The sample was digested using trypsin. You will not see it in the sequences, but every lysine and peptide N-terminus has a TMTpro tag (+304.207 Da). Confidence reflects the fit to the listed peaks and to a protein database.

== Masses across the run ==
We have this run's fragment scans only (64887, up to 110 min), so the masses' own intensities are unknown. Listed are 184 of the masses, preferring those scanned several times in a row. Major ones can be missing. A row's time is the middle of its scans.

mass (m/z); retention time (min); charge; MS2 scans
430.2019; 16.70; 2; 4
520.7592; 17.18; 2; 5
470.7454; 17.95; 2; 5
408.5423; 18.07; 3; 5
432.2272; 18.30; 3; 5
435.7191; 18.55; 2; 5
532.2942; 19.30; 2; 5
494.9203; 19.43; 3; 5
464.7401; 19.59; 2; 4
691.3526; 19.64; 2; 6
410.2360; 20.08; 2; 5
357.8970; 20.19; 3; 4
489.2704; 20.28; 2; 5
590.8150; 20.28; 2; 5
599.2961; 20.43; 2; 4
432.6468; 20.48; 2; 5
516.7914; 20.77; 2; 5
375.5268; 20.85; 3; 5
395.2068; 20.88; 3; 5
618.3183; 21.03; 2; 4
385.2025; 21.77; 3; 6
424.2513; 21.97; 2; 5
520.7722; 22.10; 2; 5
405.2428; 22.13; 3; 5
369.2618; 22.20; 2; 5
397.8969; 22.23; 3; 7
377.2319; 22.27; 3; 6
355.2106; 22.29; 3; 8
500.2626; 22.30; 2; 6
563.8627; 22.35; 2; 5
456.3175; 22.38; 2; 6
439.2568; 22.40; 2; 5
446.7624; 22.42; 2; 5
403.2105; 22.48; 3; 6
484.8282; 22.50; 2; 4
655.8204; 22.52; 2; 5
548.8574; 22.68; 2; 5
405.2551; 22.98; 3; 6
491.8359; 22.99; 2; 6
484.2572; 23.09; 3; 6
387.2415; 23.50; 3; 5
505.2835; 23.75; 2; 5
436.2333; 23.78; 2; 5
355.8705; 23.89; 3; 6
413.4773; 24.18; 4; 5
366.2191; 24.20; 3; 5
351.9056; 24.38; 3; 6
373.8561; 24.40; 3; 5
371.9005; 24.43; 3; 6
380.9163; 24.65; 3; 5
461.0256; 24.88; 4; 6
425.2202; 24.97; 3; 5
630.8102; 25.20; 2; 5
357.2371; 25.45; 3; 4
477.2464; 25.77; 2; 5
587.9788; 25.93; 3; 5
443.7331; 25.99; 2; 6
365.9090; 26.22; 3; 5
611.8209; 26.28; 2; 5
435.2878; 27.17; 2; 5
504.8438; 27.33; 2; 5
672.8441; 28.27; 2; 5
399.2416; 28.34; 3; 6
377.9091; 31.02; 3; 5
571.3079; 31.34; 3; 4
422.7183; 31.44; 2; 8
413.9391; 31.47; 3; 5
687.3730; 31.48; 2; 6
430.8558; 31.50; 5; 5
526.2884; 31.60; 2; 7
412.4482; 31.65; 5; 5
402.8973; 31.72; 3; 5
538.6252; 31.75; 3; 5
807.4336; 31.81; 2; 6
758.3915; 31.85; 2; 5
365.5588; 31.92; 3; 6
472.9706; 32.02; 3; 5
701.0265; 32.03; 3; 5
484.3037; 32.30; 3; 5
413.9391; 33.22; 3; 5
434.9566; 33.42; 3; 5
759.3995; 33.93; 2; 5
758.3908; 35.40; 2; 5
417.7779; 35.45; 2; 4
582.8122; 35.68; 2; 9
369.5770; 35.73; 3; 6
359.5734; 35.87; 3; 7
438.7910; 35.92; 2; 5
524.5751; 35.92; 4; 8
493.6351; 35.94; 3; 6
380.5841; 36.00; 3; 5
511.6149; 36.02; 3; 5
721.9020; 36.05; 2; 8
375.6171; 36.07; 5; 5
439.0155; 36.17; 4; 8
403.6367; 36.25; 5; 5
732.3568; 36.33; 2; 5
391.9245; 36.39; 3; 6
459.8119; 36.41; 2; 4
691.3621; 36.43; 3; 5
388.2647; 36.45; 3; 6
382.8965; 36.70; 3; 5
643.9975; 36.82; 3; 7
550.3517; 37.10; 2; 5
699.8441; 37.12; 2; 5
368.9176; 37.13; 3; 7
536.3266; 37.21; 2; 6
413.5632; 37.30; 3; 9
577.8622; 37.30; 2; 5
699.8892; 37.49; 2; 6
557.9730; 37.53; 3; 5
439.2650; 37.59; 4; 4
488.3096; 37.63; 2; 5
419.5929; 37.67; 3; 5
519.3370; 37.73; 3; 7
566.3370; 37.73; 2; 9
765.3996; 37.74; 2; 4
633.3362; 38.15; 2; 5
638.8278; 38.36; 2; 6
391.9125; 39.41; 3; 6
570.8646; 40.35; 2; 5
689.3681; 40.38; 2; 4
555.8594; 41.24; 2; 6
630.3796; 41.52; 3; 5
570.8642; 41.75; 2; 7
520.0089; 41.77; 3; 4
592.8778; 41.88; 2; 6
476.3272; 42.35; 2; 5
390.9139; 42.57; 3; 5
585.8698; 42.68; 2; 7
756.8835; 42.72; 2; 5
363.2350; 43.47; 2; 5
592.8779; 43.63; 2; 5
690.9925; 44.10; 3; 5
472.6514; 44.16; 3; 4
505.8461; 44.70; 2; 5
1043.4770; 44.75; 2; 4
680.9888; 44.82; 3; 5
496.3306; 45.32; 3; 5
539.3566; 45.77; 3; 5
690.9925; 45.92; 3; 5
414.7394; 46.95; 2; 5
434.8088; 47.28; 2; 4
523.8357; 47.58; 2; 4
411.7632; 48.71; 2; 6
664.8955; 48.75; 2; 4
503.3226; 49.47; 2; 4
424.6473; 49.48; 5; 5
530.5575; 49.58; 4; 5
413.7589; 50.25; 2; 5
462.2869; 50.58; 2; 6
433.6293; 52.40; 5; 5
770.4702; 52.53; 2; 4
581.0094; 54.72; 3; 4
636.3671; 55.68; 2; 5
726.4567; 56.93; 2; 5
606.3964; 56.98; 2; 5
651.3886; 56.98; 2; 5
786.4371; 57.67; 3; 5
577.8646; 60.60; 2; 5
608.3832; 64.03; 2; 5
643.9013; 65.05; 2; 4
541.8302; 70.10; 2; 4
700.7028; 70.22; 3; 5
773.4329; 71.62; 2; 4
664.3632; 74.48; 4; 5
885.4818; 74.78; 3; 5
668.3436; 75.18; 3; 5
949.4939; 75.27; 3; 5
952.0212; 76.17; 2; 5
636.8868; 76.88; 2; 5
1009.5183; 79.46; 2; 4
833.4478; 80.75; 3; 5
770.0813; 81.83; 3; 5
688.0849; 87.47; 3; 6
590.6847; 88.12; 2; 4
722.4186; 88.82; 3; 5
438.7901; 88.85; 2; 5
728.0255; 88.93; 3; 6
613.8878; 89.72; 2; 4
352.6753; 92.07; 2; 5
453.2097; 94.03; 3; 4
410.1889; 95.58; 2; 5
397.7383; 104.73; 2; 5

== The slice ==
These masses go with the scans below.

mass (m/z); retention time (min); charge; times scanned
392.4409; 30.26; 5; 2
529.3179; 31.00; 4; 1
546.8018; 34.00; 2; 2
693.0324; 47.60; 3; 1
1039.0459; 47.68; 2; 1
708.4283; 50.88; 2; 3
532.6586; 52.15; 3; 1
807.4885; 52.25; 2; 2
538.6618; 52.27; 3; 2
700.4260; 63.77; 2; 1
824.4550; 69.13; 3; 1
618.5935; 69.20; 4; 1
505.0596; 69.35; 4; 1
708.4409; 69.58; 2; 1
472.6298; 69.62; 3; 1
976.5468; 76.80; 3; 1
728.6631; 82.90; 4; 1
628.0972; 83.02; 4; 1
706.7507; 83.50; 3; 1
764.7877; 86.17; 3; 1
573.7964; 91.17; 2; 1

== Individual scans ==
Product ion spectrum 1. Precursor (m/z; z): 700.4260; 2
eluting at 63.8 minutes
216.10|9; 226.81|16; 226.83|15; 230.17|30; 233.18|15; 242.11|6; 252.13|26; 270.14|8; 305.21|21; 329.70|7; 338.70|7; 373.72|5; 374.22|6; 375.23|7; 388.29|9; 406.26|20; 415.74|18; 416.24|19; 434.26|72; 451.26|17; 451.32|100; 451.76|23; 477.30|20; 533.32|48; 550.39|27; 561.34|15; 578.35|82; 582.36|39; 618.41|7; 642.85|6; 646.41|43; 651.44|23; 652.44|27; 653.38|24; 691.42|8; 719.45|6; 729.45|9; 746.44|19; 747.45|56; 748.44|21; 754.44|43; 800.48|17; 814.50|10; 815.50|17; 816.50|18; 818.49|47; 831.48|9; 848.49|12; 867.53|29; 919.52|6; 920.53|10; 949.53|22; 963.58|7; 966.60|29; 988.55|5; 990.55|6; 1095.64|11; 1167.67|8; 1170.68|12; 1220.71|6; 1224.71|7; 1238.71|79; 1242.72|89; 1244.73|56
Call: EVLTAMK
Estimated confidence: high
Lower-ranked matches: none in contention
Annotated peaks: y1+ 451.32; b1+ 434.26; b4+ 747.45; b2+ 533.32; b5+ 818.49; b3+ 646.41; y4+ 754.44; y2+ 582.36; y5+ 867.53; y6+ 966.60; b6+ 949.53; cleaved tag 305.21; a1+ 406.26; b5-H2O+ 800.48; b4-H2O+ 729.45; precursor-H2O++ 691.42; a3+ 618.41

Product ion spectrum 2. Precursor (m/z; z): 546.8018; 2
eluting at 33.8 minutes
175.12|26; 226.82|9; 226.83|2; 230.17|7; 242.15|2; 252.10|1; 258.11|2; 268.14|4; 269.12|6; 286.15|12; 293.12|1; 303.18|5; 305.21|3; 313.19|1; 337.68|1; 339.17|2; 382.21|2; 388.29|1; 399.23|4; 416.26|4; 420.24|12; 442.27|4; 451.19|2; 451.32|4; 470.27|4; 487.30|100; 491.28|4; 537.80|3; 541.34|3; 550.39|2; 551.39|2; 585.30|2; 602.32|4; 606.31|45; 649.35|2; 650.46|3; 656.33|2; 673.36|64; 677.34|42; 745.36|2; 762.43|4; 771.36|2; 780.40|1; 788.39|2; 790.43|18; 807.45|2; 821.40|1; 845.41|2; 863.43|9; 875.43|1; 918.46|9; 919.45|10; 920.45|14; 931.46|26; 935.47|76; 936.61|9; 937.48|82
Call: DADALQR
Estimated confidence: high
Lower-ranked matches: none in contention
Annotated peaks: y4+ 487.30; y6+ 673.36; b3+ 606.31; b4+ 677.34; y1+ 175.12; b5+ 790.43; y2-NH3+ 286.15; b1+ 420.24; y2+ 303.18; a5+ 762.43; y3+ 416.26; y3-NH3+ 399.23; y4-NH3+ 470.27; b2+ 491.28; y5+ 602.32; cleaved tag 305.21; precursor-H2O++ 537.80; a4+ 649.35; int. LQ 242.15; y6-NH3+ 656.33; y5-NH3+ 585.30; int. ADA 258.11; int. ALQ 313.19

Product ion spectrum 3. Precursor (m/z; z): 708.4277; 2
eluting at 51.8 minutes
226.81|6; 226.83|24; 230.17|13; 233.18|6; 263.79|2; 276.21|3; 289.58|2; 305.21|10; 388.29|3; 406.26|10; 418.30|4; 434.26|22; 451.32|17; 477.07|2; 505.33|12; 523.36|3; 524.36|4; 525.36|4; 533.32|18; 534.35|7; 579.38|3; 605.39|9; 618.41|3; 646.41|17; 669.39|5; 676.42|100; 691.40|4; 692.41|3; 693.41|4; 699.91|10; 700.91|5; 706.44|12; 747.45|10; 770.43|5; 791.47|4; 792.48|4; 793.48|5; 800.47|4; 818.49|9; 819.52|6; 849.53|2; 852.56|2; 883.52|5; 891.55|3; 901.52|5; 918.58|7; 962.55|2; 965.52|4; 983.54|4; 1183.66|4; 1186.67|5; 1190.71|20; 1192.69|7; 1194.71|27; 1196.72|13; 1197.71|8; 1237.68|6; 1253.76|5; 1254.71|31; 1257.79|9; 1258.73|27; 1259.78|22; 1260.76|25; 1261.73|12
Relative to scan 1, the neutral mass is about 16.00 Da heavier. Recurring here: scan 1's b1+, b2+, b3+, b4+, b5+ and y1+. Shifted by that mass: scan 1's b6+ to 965.52, y4+ to 770.43, y5+ to 883.52.
Call: EVLTAM[Oxidation]K
Estimated confidence: high
Lower-ranked matches: none in contention
Annotated peaks: precursor-CH4SO++ 676.42; b1+ 434.26; b2+ 533.32; y1+ 451.32; b3+ 646.41; a2+ 505.33; y4-CH4SO+ 706.44; precursor-NH3++ 699.91; a1+ 406.26; cleaved tag 305.21; b4+ 747.45; y3-CH4SO+ 605.39; b5+ 818.49; y2-CH4SO+ 534.35; b6-CH4SO+ 901.52; y4+ 770.43; y3+ 669.39; y5+ 883.52; b6+ 965.52; b5-H2O+ 800.47; a3+ 618.41

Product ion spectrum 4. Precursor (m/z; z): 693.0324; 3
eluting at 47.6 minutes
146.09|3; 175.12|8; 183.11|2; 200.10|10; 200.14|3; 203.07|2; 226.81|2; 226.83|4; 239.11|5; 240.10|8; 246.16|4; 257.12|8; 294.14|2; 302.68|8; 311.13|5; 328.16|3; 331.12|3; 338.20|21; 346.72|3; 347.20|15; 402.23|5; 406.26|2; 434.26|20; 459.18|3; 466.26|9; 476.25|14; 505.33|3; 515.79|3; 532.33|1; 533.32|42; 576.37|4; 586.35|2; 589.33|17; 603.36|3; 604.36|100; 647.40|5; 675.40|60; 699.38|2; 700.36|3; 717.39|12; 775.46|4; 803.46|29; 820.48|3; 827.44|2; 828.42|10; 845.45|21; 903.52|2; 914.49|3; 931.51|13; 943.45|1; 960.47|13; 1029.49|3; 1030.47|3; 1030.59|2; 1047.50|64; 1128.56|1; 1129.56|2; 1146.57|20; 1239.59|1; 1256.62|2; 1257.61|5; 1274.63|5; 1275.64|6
Call: EVAAQQVSDQQLETAR
Estimated confidence: high
Lower-ranked matches: none in contention
Annotated peaks: b3+ 604.36; y9+ 1047.50; b4+ 675.40; b2+ 533.32; b5+ 803.46; y7+ 845.45; y10+ 1146.57; b1+ 434.26; y5+ 589.33; y3+ 347.20; y4+ 476.25; b6+ 931.51; y8+ 960.47; y6+ 717.39; int. AQ 200.10; y7-NH3+ 828.42; int. QQ 257.12; y1+ 175.12; y11+ M+1 1275.64; y11+ 1274.63; a4+ 647.40; y11-NH3+ 1257.61; y2+ 246.16; a3+ 576.37; a5+ 775.46; int. SDQ 331.12; b6-NH3+ 914.49; y6-NH3+ 700.36; a2+ 505.33; int. AQQ 328.16; int. SDQQ 459.18; y9-H2O+ 1029.49; int. SD 203.07; b3-H2O+ 586.35; y7-H2O+ 827.44; y10-NH3+ 1129.56; a1+ 406.26; b7+ 1030.59; y11-H2O+ 1256.62; y6-H2O+ 699.38; a6+ 903.52; y10-H2O+ 1128.56; y8-NH3+ 943.45

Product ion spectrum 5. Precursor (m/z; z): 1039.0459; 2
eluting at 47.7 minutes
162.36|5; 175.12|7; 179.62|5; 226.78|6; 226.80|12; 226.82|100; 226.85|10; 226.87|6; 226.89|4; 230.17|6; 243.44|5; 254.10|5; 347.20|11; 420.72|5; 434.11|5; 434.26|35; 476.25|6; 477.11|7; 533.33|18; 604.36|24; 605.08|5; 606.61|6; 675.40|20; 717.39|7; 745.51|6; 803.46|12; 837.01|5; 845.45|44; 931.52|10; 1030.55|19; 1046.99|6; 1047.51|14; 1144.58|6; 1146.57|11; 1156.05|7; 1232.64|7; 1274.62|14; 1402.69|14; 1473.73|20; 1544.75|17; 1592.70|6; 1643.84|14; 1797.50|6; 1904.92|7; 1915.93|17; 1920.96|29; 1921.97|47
Same neutral mass as scan 4, at another charge and at about the same time. Shared peaks include that scan's y1+, y3+, y4+, y6+, y7+, y9+, y10+ and y11+.
Call: EVAAQQVSDQQLETAR
Estimated confidence: high
Lower-ranked matches: none in contention
Annotated peaks: y7+ 845.45; b1+ 434.26; b3+ 604.36; y13+ 1473.73; b4+ 675.40; b2+ 533.33; y14+ 1544.75; y11+ 1274.62; y9+ 1047.51; y12+ 1402.69; y15+ 1643.84; b5+ 803.46; y3+ 347.20; y10+ 1146.57; b6+ 931.52; y6+ 717.39; y1+ 175.12; b9+ 1232.64; y4+ 476.25

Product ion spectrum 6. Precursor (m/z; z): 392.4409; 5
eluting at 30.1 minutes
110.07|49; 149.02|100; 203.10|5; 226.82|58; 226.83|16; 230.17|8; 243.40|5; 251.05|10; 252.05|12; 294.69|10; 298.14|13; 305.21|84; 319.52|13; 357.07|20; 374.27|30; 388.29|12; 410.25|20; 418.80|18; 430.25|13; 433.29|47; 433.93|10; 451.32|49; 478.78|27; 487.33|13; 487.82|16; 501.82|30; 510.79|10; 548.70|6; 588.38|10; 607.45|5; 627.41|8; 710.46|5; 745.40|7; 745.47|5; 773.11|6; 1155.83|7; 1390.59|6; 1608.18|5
Call: GAKHPEAAHK
Estimated confidence: high
Lower-ranked matches: none in contention
Annotated peaks: cleaved tag 305.21; y1+ 451.32; imm. H 110.07; b3++ 433.29; b4++ 501.82; y6++ 478.78; b6+++ 410.25; y5++ 430.25; int. PEA 298.14; y6+++ 319.52; b7+++ 433.93; y2+ 588.38; y2++ 294.69

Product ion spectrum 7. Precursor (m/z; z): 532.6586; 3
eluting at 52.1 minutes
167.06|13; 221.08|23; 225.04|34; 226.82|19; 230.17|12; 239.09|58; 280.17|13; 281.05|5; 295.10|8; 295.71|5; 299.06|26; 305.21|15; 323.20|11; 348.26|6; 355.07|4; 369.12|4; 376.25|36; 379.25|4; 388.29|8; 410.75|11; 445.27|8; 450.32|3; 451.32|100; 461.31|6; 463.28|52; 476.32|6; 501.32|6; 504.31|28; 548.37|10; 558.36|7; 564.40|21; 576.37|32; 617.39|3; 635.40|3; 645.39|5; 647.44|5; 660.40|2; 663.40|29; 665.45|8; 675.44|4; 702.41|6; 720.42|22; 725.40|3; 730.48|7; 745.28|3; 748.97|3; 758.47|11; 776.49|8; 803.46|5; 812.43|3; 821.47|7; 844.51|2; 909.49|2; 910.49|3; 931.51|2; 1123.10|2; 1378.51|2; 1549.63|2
Call: no reliable match

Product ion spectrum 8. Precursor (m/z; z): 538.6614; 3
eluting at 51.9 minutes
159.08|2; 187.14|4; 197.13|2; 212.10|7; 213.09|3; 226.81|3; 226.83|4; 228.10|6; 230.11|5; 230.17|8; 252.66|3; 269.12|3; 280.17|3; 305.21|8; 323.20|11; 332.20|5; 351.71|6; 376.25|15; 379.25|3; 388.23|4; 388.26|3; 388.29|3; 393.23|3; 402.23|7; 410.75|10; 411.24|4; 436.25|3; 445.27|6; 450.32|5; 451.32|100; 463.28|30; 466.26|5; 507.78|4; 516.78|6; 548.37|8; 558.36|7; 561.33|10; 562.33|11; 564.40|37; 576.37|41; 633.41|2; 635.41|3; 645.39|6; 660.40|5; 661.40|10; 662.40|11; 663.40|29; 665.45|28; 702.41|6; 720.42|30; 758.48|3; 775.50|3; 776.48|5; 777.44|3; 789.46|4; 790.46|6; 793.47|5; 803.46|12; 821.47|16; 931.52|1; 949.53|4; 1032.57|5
Call: ASLSGTQTIK
Estimated confidence: high
Lower-ranked matches: none in contention
Annotated peaks: y1+ 451.32; b3+ 576.37; y2+ 564.40; b2+ 463.28; b5+ 720.42; b4+ 663.40; y3+ 665.45; b6+ 821.47; b1+ 376.25; b6-H2O+ 803.46; cleaved tag 305.21; a3+ 548.37; b3-H2O+ 558.36; int. TQ-H2O 212.10; b2-H2O+ 445.27; b4-H2O+ 645.39; b5-H2O+ 702.41; a6+ 793.47; y4-NH3+ 776.48; b8-H2O+ 1032.57; int. TQ 230.11; b7+ 949.53; y4-H2O+ 775.50; y4-H2O++ 388.26; a4+ 635.41; int. GT 159.08; b7-H2O+ 931.52

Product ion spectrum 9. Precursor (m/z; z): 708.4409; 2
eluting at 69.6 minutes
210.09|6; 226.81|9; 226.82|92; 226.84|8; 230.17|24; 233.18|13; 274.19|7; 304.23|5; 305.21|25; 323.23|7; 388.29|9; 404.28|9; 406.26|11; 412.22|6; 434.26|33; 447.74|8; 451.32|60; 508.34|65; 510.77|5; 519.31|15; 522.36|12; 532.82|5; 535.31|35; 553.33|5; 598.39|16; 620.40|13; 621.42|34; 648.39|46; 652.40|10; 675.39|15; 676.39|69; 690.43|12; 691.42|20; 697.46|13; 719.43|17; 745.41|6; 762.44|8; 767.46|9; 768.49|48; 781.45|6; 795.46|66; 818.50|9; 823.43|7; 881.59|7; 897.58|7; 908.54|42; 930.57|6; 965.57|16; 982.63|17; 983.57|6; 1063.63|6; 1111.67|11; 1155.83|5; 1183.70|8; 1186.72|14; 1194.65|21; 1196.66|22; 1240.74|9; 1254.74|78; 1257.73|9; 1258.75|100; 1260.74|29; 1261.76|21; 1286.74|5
Call: ETIFIGK
Estimated confidence: high
Lower-ranked matches: none in contention
Annotated peaks: b4+ 795.46; y2+ 508.34; y1+ 451.32; y4+ 768.49; b3+ 648.39; b5+ 908.54; b2+ 535.31; y3+ 621.42; b1+ 434.26; cleaved tag 305.21; y6+ 982.63; b6+ 965.57; a3+ 620.40; a1+ 406.26; a4+ 767.46; y5+ 881.59

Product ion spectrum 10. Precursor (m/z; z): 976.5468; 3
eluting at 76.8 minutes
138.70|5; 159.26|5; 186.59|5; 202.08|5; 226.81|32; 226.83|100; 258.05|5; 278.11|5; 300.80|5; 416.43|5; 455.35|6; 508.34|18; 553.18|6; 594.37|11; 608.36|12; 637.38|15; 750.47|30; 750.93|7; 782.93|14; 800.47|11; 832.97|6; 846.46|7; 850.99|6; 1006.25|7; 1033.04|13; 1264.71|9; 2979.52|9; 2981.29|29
Call: DKSLYM[Oxidation]TTVTADNILEGK
Estimated confidence: fairly high
Lower-ranked matches: none in contention
Annotated peaks: y4+ 750.47; y2+ 508.34; y3+ 637.38; b8++ 782.93; b13++ 1033.04; b5++ 608.36; y9+ 1264.71

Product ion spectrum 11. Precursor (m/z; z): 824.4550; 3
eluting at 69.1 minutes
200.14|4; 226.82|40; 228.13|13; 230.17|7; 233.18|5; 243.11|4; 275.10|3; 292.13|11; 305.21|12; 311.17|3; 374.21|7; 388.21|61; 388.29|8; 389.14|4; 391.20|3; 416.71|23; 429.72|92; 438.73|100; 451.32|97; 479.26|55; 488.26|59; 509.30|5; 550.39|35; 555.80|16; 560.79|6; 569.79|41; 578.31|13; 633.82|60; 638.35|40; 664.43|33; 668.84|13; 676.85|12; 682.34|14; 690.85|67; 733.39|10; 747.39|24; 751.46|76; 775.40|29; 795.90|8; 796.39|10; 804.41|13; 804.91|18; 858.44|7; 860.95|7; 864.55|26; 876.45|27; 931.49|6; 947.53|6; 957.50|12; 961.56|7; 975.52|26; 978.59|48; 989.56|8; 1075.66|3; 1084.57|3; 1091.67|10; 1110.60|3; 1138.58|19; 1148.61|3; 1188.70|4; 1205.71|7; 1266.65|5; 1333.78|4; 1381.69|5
Call: FGEHTVYQNINLSNVK
Estimated confidence: high
Lower-ranked matches: none in contention
Annotated peaks: b5++ 438.73; y1+ 451.32; b5-H2O++ 429.72; y4+ 751.46; b9++ 690.85; b4++ 388.21; b8++ 633.82; b6++ 488.26; b6-H2O++ 479.26; y6+ 978.59; b7++ 569.79; b3+ 638.35; y2+ 550.39; y3+ 664.43; b4+ 775.40; b5+ 876.45; y5+ 864.55; b6+ 975.52; b10++ 747.39; b7+ 1138.58; b11++ M+1 804.91; b9-NH3++ 682.34; b11++ 804.41; int. NI 228.13; b6-H2O+ 957.50; cleaved tag 305.21; int. YQ 292.13; b11-NH3++ M+1 796.39; y7+ 1091.67; b11-NH3++ 795.90; y8+ 1205.71; b12++ 860.95; b5-H2O+ 858.44; y6-NH3+ 961.56; b7-H2O++ 560.79; a6+ 947.53; b2+ 509.30; b8+ 1266.65; int. NI-CO 200.14; int. QN 243.11; y9+ 1333.78; int. VYQ 391.20

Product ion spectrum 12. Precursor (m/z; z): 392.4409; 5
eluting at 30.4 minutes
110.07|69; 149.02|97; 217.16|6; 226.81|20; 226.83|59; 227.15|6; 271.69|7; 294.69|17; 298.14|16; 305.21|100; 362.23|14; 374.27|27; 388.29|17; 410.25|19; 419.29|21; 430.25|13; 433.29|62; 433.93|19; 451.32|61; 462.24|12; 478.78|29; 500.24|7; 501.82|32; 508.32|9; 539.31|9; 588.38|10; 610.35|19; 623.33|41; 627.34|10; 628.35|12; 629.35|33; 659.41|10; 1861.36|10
Same precursor as scan 6 and at about the same time. Recurring here: scan 6's b4++, b6+++, b7+++, y1+, y2+, y2++, y5++ and y6++.
Call: GAKHPEAAHK
Estimated confidence: high
Lower-ranked matches: none in contention
Annotated peaks: cleaved tag 305.21; imm. H 110.07; b3++ 433.29; y1+ 451.32; b4++ 501.82; y6++ 478.78; b6+++ 410.25; b7+++ 433.93; y2++ 294.69; int. PEA 298.14; b1+ 362.23; y5++ 430.25; y2+ 588.38; y3+ 659.41

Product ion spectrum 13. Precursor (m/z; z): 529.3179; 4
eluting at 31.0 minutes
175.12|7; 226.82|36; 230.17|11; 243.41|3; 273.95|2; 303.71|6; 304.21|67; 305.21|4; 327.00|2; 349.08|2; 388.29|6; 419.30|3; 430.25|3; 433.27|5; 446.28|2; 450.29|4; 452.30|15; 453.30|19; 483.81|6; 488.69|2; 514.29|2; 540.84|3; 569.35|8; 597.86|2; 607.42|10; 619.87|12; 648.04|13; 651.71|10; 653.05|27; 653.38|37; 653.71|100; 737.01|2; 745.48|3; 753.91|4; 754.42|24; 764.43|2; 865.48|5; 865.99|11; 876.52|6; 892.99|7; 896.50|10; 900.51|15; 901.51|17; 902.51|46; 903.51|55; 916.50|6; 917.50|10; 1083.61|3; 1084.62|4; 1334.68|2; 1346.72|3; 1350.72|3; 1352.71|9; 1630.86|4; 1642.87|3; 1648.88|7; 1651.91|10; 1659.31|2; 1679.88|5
Call: QKTNGTPGDKR
Estimated confidence: high
Lower-ranked matches: none in contention
Annotated peaks: y2++ 304.21; b9++ 754.42; b6++ 619.87; y2+ 607.42; b5++ 569.35; y1+ 175.12; y5+ 876.52; b3++ 483.81; b1+ 433.27; cleaved tag 305.21; b4++ 540.84; y5-NH3++ 430.25

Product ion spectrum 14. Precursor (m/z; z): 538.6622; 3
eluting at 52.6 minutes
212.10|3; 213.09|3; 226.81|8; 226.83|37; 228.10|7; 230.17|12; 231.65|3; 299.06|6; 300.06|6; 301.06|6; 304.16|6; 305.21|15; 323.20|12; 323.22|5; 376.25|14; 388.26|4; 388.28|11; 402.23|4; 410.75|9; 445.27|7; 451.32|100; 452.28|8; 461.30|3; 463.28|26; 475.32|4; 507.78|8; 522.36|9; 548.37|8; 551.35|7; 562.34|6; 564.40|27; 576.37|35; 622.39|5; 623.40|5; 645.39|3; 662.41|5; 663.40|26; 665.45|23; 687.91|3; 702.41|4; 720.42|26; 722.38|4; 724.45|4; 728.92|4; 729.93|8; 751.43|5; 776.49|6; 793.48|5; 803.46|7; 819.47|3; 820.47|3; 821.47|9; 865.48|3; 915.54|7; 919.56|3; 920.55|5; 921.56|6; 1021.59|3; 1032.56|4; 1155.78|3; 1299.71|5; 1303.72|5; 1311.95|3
The same precursor as scan 8. Recurring here: that scan's b2+, b3+, b4+, b5+, b6+, y1+, y2+ and y3+.
Call: ASLSGTQTIK
Estimated confidence: high
Lower-ranked matches: none in contention
Annotated peaks: y1+ 451.32; b3+ 576.37; y2+ 564.40; b2+ 463.28; b4+ 663.40; b5+ 720.42; y3+ 665.45; cleaved tag 305.21; b1+ 376.25; b6+ 821.47; a3+ 548.37; b2-H2O+ 445.27; b6-H2O+ 803.46; y4-NH3+ 776.49; b8-H2O+ 1032.56; y4-H2O++ 388.26; b5-H2O+ 702.41; b4-H2O+ 645.39; y7-NH3+ 1021.59

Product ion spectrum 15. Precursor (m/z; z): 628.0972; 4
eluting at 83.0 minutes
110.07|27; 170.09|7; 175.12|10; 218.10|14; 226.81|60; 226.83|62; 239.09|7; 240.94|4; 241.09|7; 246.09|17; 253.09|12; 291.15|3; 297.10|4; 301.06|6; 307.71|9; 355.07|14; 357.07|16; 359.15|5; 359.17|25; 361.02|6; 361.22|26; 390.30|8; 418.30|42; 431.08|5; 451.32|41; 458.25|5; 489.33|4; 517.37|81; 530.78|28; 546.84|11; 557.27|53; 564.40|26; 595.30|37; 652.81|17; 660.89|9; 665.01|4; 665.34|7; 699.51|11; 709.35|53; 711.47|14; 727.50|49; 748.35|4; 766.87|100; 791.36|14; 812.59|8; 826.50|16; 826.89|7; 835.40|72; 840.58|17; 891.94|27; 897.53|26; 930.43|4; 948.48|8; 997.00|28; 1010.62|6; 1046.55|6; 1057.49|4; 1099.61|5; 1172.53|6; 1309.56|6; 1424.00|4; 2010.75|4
Call: IVPLIHDIDELRGGGGSDSVR
Estimated confidence: high
Lower-ranked matches: none in contention
Annotated peaks: y15++ 766.87; b2+ 517.37; y16++ 835.40; y16+++ 557.27; y14++ 709.35; b4+ 727.50; b1+ 418.30; y12++ 595.30; y11++ 530.78; y19++ 997.00; y17++ 891.94; imm. H 110.07; y3+ 361.22; b5+ 840.58; y13++ 652.81; y9+ 791.36; int. HD 253.09; b7++ 546.84; a4+ 699.51; y1+ 175.12; b9++ 660.89; a5+ 812.59; a1+ 390.30; y18++ 948.48; y16-NH3++ 826.89; y19+++ M+1 665.34; y20++ 1046.55; b6++ 489.33; y10-NH3+ 930.43; y19+++ 665.01

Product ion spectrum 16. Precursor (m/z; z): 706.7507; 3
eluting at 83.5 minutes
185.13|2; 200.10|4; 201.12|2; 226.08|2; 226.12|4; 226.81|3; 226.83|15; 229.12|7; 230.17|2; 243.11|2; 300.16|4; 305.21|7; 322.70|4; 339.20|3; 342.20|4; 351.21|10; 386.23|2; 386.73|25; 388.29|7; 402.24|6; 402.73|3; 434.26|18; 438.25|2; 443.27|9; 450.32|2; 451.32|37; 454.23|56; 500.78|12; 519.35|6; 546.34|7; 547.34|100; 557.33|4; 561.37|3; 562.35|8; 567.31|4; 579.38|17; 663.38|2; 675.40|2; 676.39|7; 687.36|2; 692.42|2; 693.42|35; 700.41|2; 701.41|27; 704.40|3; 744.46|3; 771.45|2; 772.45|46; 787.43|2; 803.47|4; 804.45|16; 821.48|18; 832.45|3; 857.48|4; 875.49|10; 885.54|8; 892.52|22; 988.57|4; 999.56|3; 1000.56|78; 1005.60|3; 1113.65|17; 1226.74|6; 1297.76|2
Call: EIPGALDLLAQNQK
Estimated confidence: high
Lower-ranked matches: none in contention
Annotated peaks: b2+ 547.34; b7+ 1000.56; int. PGALD 454.23; b5+ 772.45; y1+ 451.32; y3+ 693.42; b4+ 701.41; y5+ 892.52; b1+ 434.26; y4+ 821.48; b8+ 1113.65; y2+ 579.38; y4-NH3+ 804.45; y5-NH3+ 875.49; b6+ 885.54; y2-NH3+ 562.35; int. LD 229.12; y3-NH3+ 676.39; cleaved tag 305.21; b9+ 1226.74; a2+ 519.35; y6-NH3+ 988.57; y4-H2O+ 803.47; int. PGALDL 567.31; int. PGA 226.12; int. AQ 200.10; int. ALD 300.16; int. LDL 342.20; y6+ 1005.60; y2-H2O+ 561.37; a5+ 744.46; y4-NH3++ 402.73; int. IPGA 339.20; int. QN 243.11; b10+ 1297.76; y5-NH3++ 438.25; int. AL 185.13; int. LD-CO 201.12; y10-H2O++ 700.41

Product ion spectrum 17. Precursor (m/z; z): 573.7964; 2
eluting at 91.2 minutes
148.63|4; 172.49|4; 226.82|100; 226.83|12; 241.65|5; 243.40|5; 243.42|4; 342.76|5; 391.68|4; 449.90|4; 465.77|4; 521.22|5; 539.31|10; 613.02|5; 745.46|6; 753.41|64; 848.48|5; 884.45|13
Call: SFVDMML
Estimated confidence: medium
Lower-ranked matches: none in contention
Annotated peaks: b4+ 753.41; b5+ 884.45; b2+ 539.31

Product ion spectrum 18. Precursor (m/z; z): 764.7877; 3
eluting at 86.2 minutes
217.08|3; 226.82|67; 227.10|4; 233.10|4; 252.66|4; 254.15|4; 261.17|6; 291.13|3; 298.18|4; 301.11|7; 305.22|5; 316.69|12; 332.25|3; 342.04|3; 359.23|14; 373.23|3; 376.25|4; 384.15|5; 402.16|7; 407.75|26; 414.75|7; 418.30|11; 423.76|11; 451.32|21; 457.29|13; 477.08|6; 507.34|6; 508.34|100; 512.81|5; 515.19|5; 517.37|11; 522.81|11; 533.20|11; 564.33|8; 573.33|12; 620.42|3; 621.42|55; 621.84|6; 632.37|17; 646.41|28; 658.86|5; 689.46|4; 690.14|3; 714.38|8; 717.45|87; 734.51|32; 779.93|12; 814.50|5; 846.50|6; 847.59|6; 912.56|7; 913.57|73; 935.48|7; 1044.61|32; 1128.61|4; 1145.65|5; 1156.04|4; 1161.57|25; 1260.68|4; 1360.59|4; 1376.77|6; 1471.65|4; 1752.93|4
Call: IVEAPVMTDGQLLIGK
Estimated confidence: high
Lower-ranked matches: none in contention
Annotated peaks: y2+ 508.34; b4+ 717.45; b6+ 913.57; y3+ 621.42; y4+ 734.51; b7+ 1044.61; b3+ 646.41; y1+ 451.32; b2+ 517.37; b1+ 418.30; int. DGQ 301.11; int. TDGQ 402.16; y5+ 847.59; cleaved tag 305.22; b5+ 814.50; b8+ 1145.65; b9+ 1260.68; int. MT 233.10; int. TD 217.08
Probably co-isolated: AQQLTLTAPEMTALVGGMR [z=3] - b3+ 632.37; b5+ 846.50; y9+ 935.48; y11+ 1161.57

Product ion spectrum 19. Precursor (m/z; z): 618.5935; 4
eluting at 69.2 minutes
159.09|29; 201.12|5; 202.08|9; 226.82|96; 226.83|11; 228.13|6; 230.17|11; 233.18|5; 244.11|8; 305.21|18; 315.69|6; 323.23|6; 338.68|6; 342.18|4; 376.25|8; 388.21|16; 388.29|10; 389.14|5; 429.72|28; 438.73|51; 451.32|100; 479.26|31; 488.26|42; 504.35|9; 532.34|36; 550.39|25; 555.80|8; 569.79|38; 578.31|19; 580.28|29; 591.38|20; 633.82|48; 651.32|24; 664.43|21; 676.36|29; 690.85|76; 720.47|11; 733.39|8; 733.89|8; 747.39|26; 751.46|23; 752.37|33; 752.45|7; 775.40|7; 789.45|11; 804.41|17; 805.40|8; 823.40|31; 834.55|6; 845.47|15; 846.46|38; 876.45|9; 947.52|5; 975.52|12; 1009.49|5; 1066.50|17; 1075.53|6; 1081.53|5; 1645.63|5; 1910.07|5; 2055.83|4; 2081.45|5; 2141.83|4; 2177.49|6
Same neutral mass as scan 11, at another charge and at about the same time. Recurring here: that scan's b8++, b9++, b10++, b11++, y1+, y2+, y3+ and y4+.
Call: FGEHTVYQNINLSNVK
Estimated confidence: high
Lower-ranked matches: none in contention
Annotated peaks: y1+ 451.32; b9++ 690.85; b5++ 438.73; b8++ 633.82; b6++ 488.26; b7++ 569.79; b6-H2O++ 479.26; b5-H2O++ 429.72; b10++ 747.39; y2+ 550.39; y4+ 751.46; y3+ 664.43; cleaved tag 305.21; b11++ 804.41; b4++ 388.21; b6+ 975.52; y11-H2O++ 789.45; b5+ 876.45; int. SN 202.08; b4+ 775.40; int. NI 228.13; a6+ 947.52; int. TV 201.12; int. NIN 342.18

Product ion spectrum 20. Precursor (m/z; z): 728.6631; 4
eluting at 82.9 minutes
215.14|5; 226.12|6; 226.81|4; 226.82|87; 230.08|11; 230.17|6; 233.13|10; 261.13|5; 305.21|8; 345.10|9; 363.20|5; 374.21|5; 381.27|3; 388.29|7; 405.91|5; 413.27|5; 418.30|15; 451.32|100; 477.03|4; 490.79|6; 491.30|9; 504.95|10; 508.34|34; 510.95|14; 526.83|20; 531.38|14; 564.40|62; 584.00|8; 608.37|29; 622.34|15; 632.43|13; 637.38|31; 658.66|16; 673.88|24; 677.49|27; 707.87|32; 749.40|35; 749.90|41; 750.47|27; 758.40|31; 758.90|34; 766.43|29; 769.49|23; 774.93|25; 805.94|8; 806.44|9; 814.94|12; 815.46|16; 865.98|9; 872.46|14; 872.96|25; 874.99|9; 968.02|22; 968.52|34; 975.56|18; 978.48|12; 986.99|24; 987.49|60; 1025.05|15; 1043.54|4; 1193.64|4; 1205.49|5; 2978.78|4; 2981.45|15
Against scan 10, the neutral mass is about 16.00 Da lighter. Shared peaks include that scan's b5++, y2+, y3+ and y4+. Shifted by that mass, divided by the ion's charge: scan 10's b8++ to 774.93, b13++ to 1025.05.
Call: DKSLYMTTVTADNILEGK
Estimated confidence: high
Lower-ranked matches: none in contention
Annotated peaks: y1+ 451.32; y2+ 508.34; b12++ M+1 968.52; y3+ 637.38; b5++ 608.37; b8-NH3++ 766.43; y4+ 750.47; b8++ 774.93; b6++ 673.88; b12++ 968.02; b4++ 526.83; b9-H2O++ 815.46; b13++ 1025.05; b10-H2O++ 865.98; b10++ 874.99; cleaved tag 305.21; b16-H2O++ 1193.64

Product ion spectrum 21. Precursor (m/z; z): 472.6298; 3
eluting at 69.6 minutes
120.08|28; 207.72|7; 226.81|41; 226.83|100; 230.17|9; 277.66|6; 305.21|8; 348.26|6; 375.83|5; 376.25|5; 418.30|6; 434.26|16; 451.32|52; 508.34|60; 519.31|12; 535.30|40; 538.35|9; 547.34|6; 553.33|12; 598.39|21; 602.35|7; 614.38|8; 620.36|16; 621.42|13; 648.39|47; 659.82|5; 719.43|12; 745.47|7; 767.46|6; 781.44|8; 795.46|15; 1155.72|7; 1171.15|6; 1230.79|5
The same neutral mass as scan 9, at another charge and at about the same time. The peaks in common include that scan's b1+, b2+, b3+, b4+, y1+, y2+ and y3+.
Call: ETIFIGK
Estimated confidence: high
Lower-ranked matches: none in contention
Annotated peaks: y2+ 508.34; y1+ 451.32; b3+ 648.39; b2+ 535.30; imm. F 120.08; b1+ 434.26; b4+ 795.46; y3+ 621.42; cleaved tag 305.21; a4+ 767.46

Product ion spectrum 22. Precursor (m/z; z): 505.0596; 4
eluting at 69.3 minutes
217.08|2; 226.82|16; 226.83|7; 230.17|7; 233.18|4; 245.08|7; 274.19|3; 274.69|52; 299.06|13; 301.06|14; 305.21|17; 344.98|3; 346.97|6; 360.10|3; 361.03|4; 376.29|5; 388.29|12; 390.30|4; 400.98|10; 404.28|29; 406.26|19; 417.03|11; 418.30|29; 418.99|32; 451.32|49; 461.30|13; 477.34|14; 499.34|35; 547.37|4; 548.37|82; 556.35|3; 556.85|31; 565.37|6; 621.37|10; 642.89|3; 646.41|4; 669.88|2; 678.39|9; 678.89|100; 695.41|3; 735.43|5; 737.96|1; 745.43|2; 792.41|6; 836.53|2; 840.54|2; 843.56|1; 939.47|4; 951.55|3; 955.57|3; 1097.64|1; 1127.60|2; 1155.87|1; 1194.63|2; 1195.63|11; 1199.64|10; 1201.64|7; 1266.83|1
Call: LFKDEDLPK
Estimated confidence: high
Lower-ranked matches: none in contention
Annotated peaks: b6++ 678.89; y2+ 548.37; y2++ 274.69; y1+ 451.32; b3++ 499.34; b4++ 556.85; b1+ 418.30; cleaved tag 305.21; b5++ 621.37; int. DE 245.08; b2+ 565.37; int. KDED 792.41; b7++ 735.43; a1+ 390.30; int. DED 360.10; int. FKD 695.41; b6-H2O++ 669.88; int. DE-CO 217.08

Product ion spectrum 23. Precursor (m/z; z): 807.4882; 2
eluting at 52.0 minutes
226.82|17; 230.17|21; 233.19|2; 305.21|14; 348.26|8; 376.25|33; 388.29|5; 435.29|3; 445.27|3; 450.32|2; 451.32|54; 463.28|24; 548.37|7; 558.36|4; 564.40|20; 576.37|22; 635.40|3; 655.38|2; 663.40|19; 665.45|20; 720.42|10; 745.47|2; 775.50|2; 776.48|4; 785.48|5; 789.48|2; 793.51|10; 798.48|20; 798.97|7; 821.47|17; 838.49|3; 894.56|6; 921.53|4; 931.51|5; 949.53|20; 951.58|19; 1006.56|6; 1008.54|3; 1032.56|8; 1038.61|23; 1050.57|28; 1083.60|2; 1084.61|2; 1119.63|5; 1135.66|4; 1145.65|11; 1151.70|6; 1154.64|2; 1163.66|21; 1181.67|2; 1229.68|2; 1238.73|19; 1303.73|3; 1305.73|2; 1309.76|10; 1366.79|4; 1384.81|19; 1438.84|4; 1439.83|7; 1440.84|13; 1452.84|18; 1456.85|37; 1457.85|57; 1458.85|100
The same neutral mass as scan 8, in a different charge state and at about the same time. Shared peaks include scan 8's b3+, b4+, b5+, b6+, b7+, y1+, y2+ and y3+.
Call: ASLSGTQTIK
Estimated confidence: high
Lower-ranked matches: none in contention
Annotated peaks: y1+ 451.32; b1+ 376.25; b8+ 1050.57; b2+ 463.28; y7+ 1038.61; b3+ 576.37; b9+ 1163.66; y3+ 665.45; precursor-H2O++ 798.48; b7+ 949.53; y2+ 564.40; y9+ 1238.73; y6+ 951.58; b4+ 663.40; b6+ 821.47; cleaved tag 305.21; b9-H2O+ 1145.65; y4+ 793.51; b5+ 720.42; a1+ 348.26; b8-H2O+ 1032.56; a3+ 548.37; precursor-NH3++ 798.97; y5+ 894.56; y8+ 1151.70; b7-H2O+ 931.51; y4-NH3+ 776.48; a7+ 921.53; b3-H2O+ 558.36; a9+ 1135.66; a2+ 435.29; b2-H2O+ 445.27; a4+ 635.40; y4-H2O+ 775.50

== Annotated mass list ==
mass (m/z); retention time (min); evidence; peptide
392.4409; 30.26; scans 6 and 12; GAKHPEAAHK
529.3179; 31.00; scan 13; QKTNGTPGDKR
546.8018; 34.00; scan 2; DADALQR
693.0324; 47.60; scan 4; EVAAQQVSDQQLETAR
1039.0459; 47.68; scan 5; EVAAQQVSDQQLETAR
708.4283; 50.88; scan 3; EVLTAM[Oxidation]K
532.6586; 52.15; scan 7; unlabelled
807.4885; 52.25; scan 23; ASLSGTQTIK
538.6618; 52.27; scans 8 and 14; ASLSGTQTIK
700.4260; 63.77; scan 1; EVLTAMK
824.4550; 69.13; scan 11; FGEHTVYQNINLSNVK
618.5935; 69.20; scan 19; FGEHTVYQNINLSNVK
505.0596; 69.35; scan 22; LFKDEDLPK
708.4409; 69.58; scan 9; ETIFIGK
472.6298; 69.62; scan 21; ETIFIGK
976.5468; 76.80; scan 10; DKSLYM[Oxidation]TTVTADNILEGK
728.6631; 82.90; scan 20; DKSLYMTTVTADNILEGK
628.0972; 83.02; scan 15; IVPLIHDIDELRGGGGSDSVR
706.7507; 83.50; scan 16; EIPGALDLLAQNQK
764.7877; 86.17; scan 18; IVEAPVMTDGQLLIGK
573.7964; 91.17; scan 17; SFVDMML (uncertain)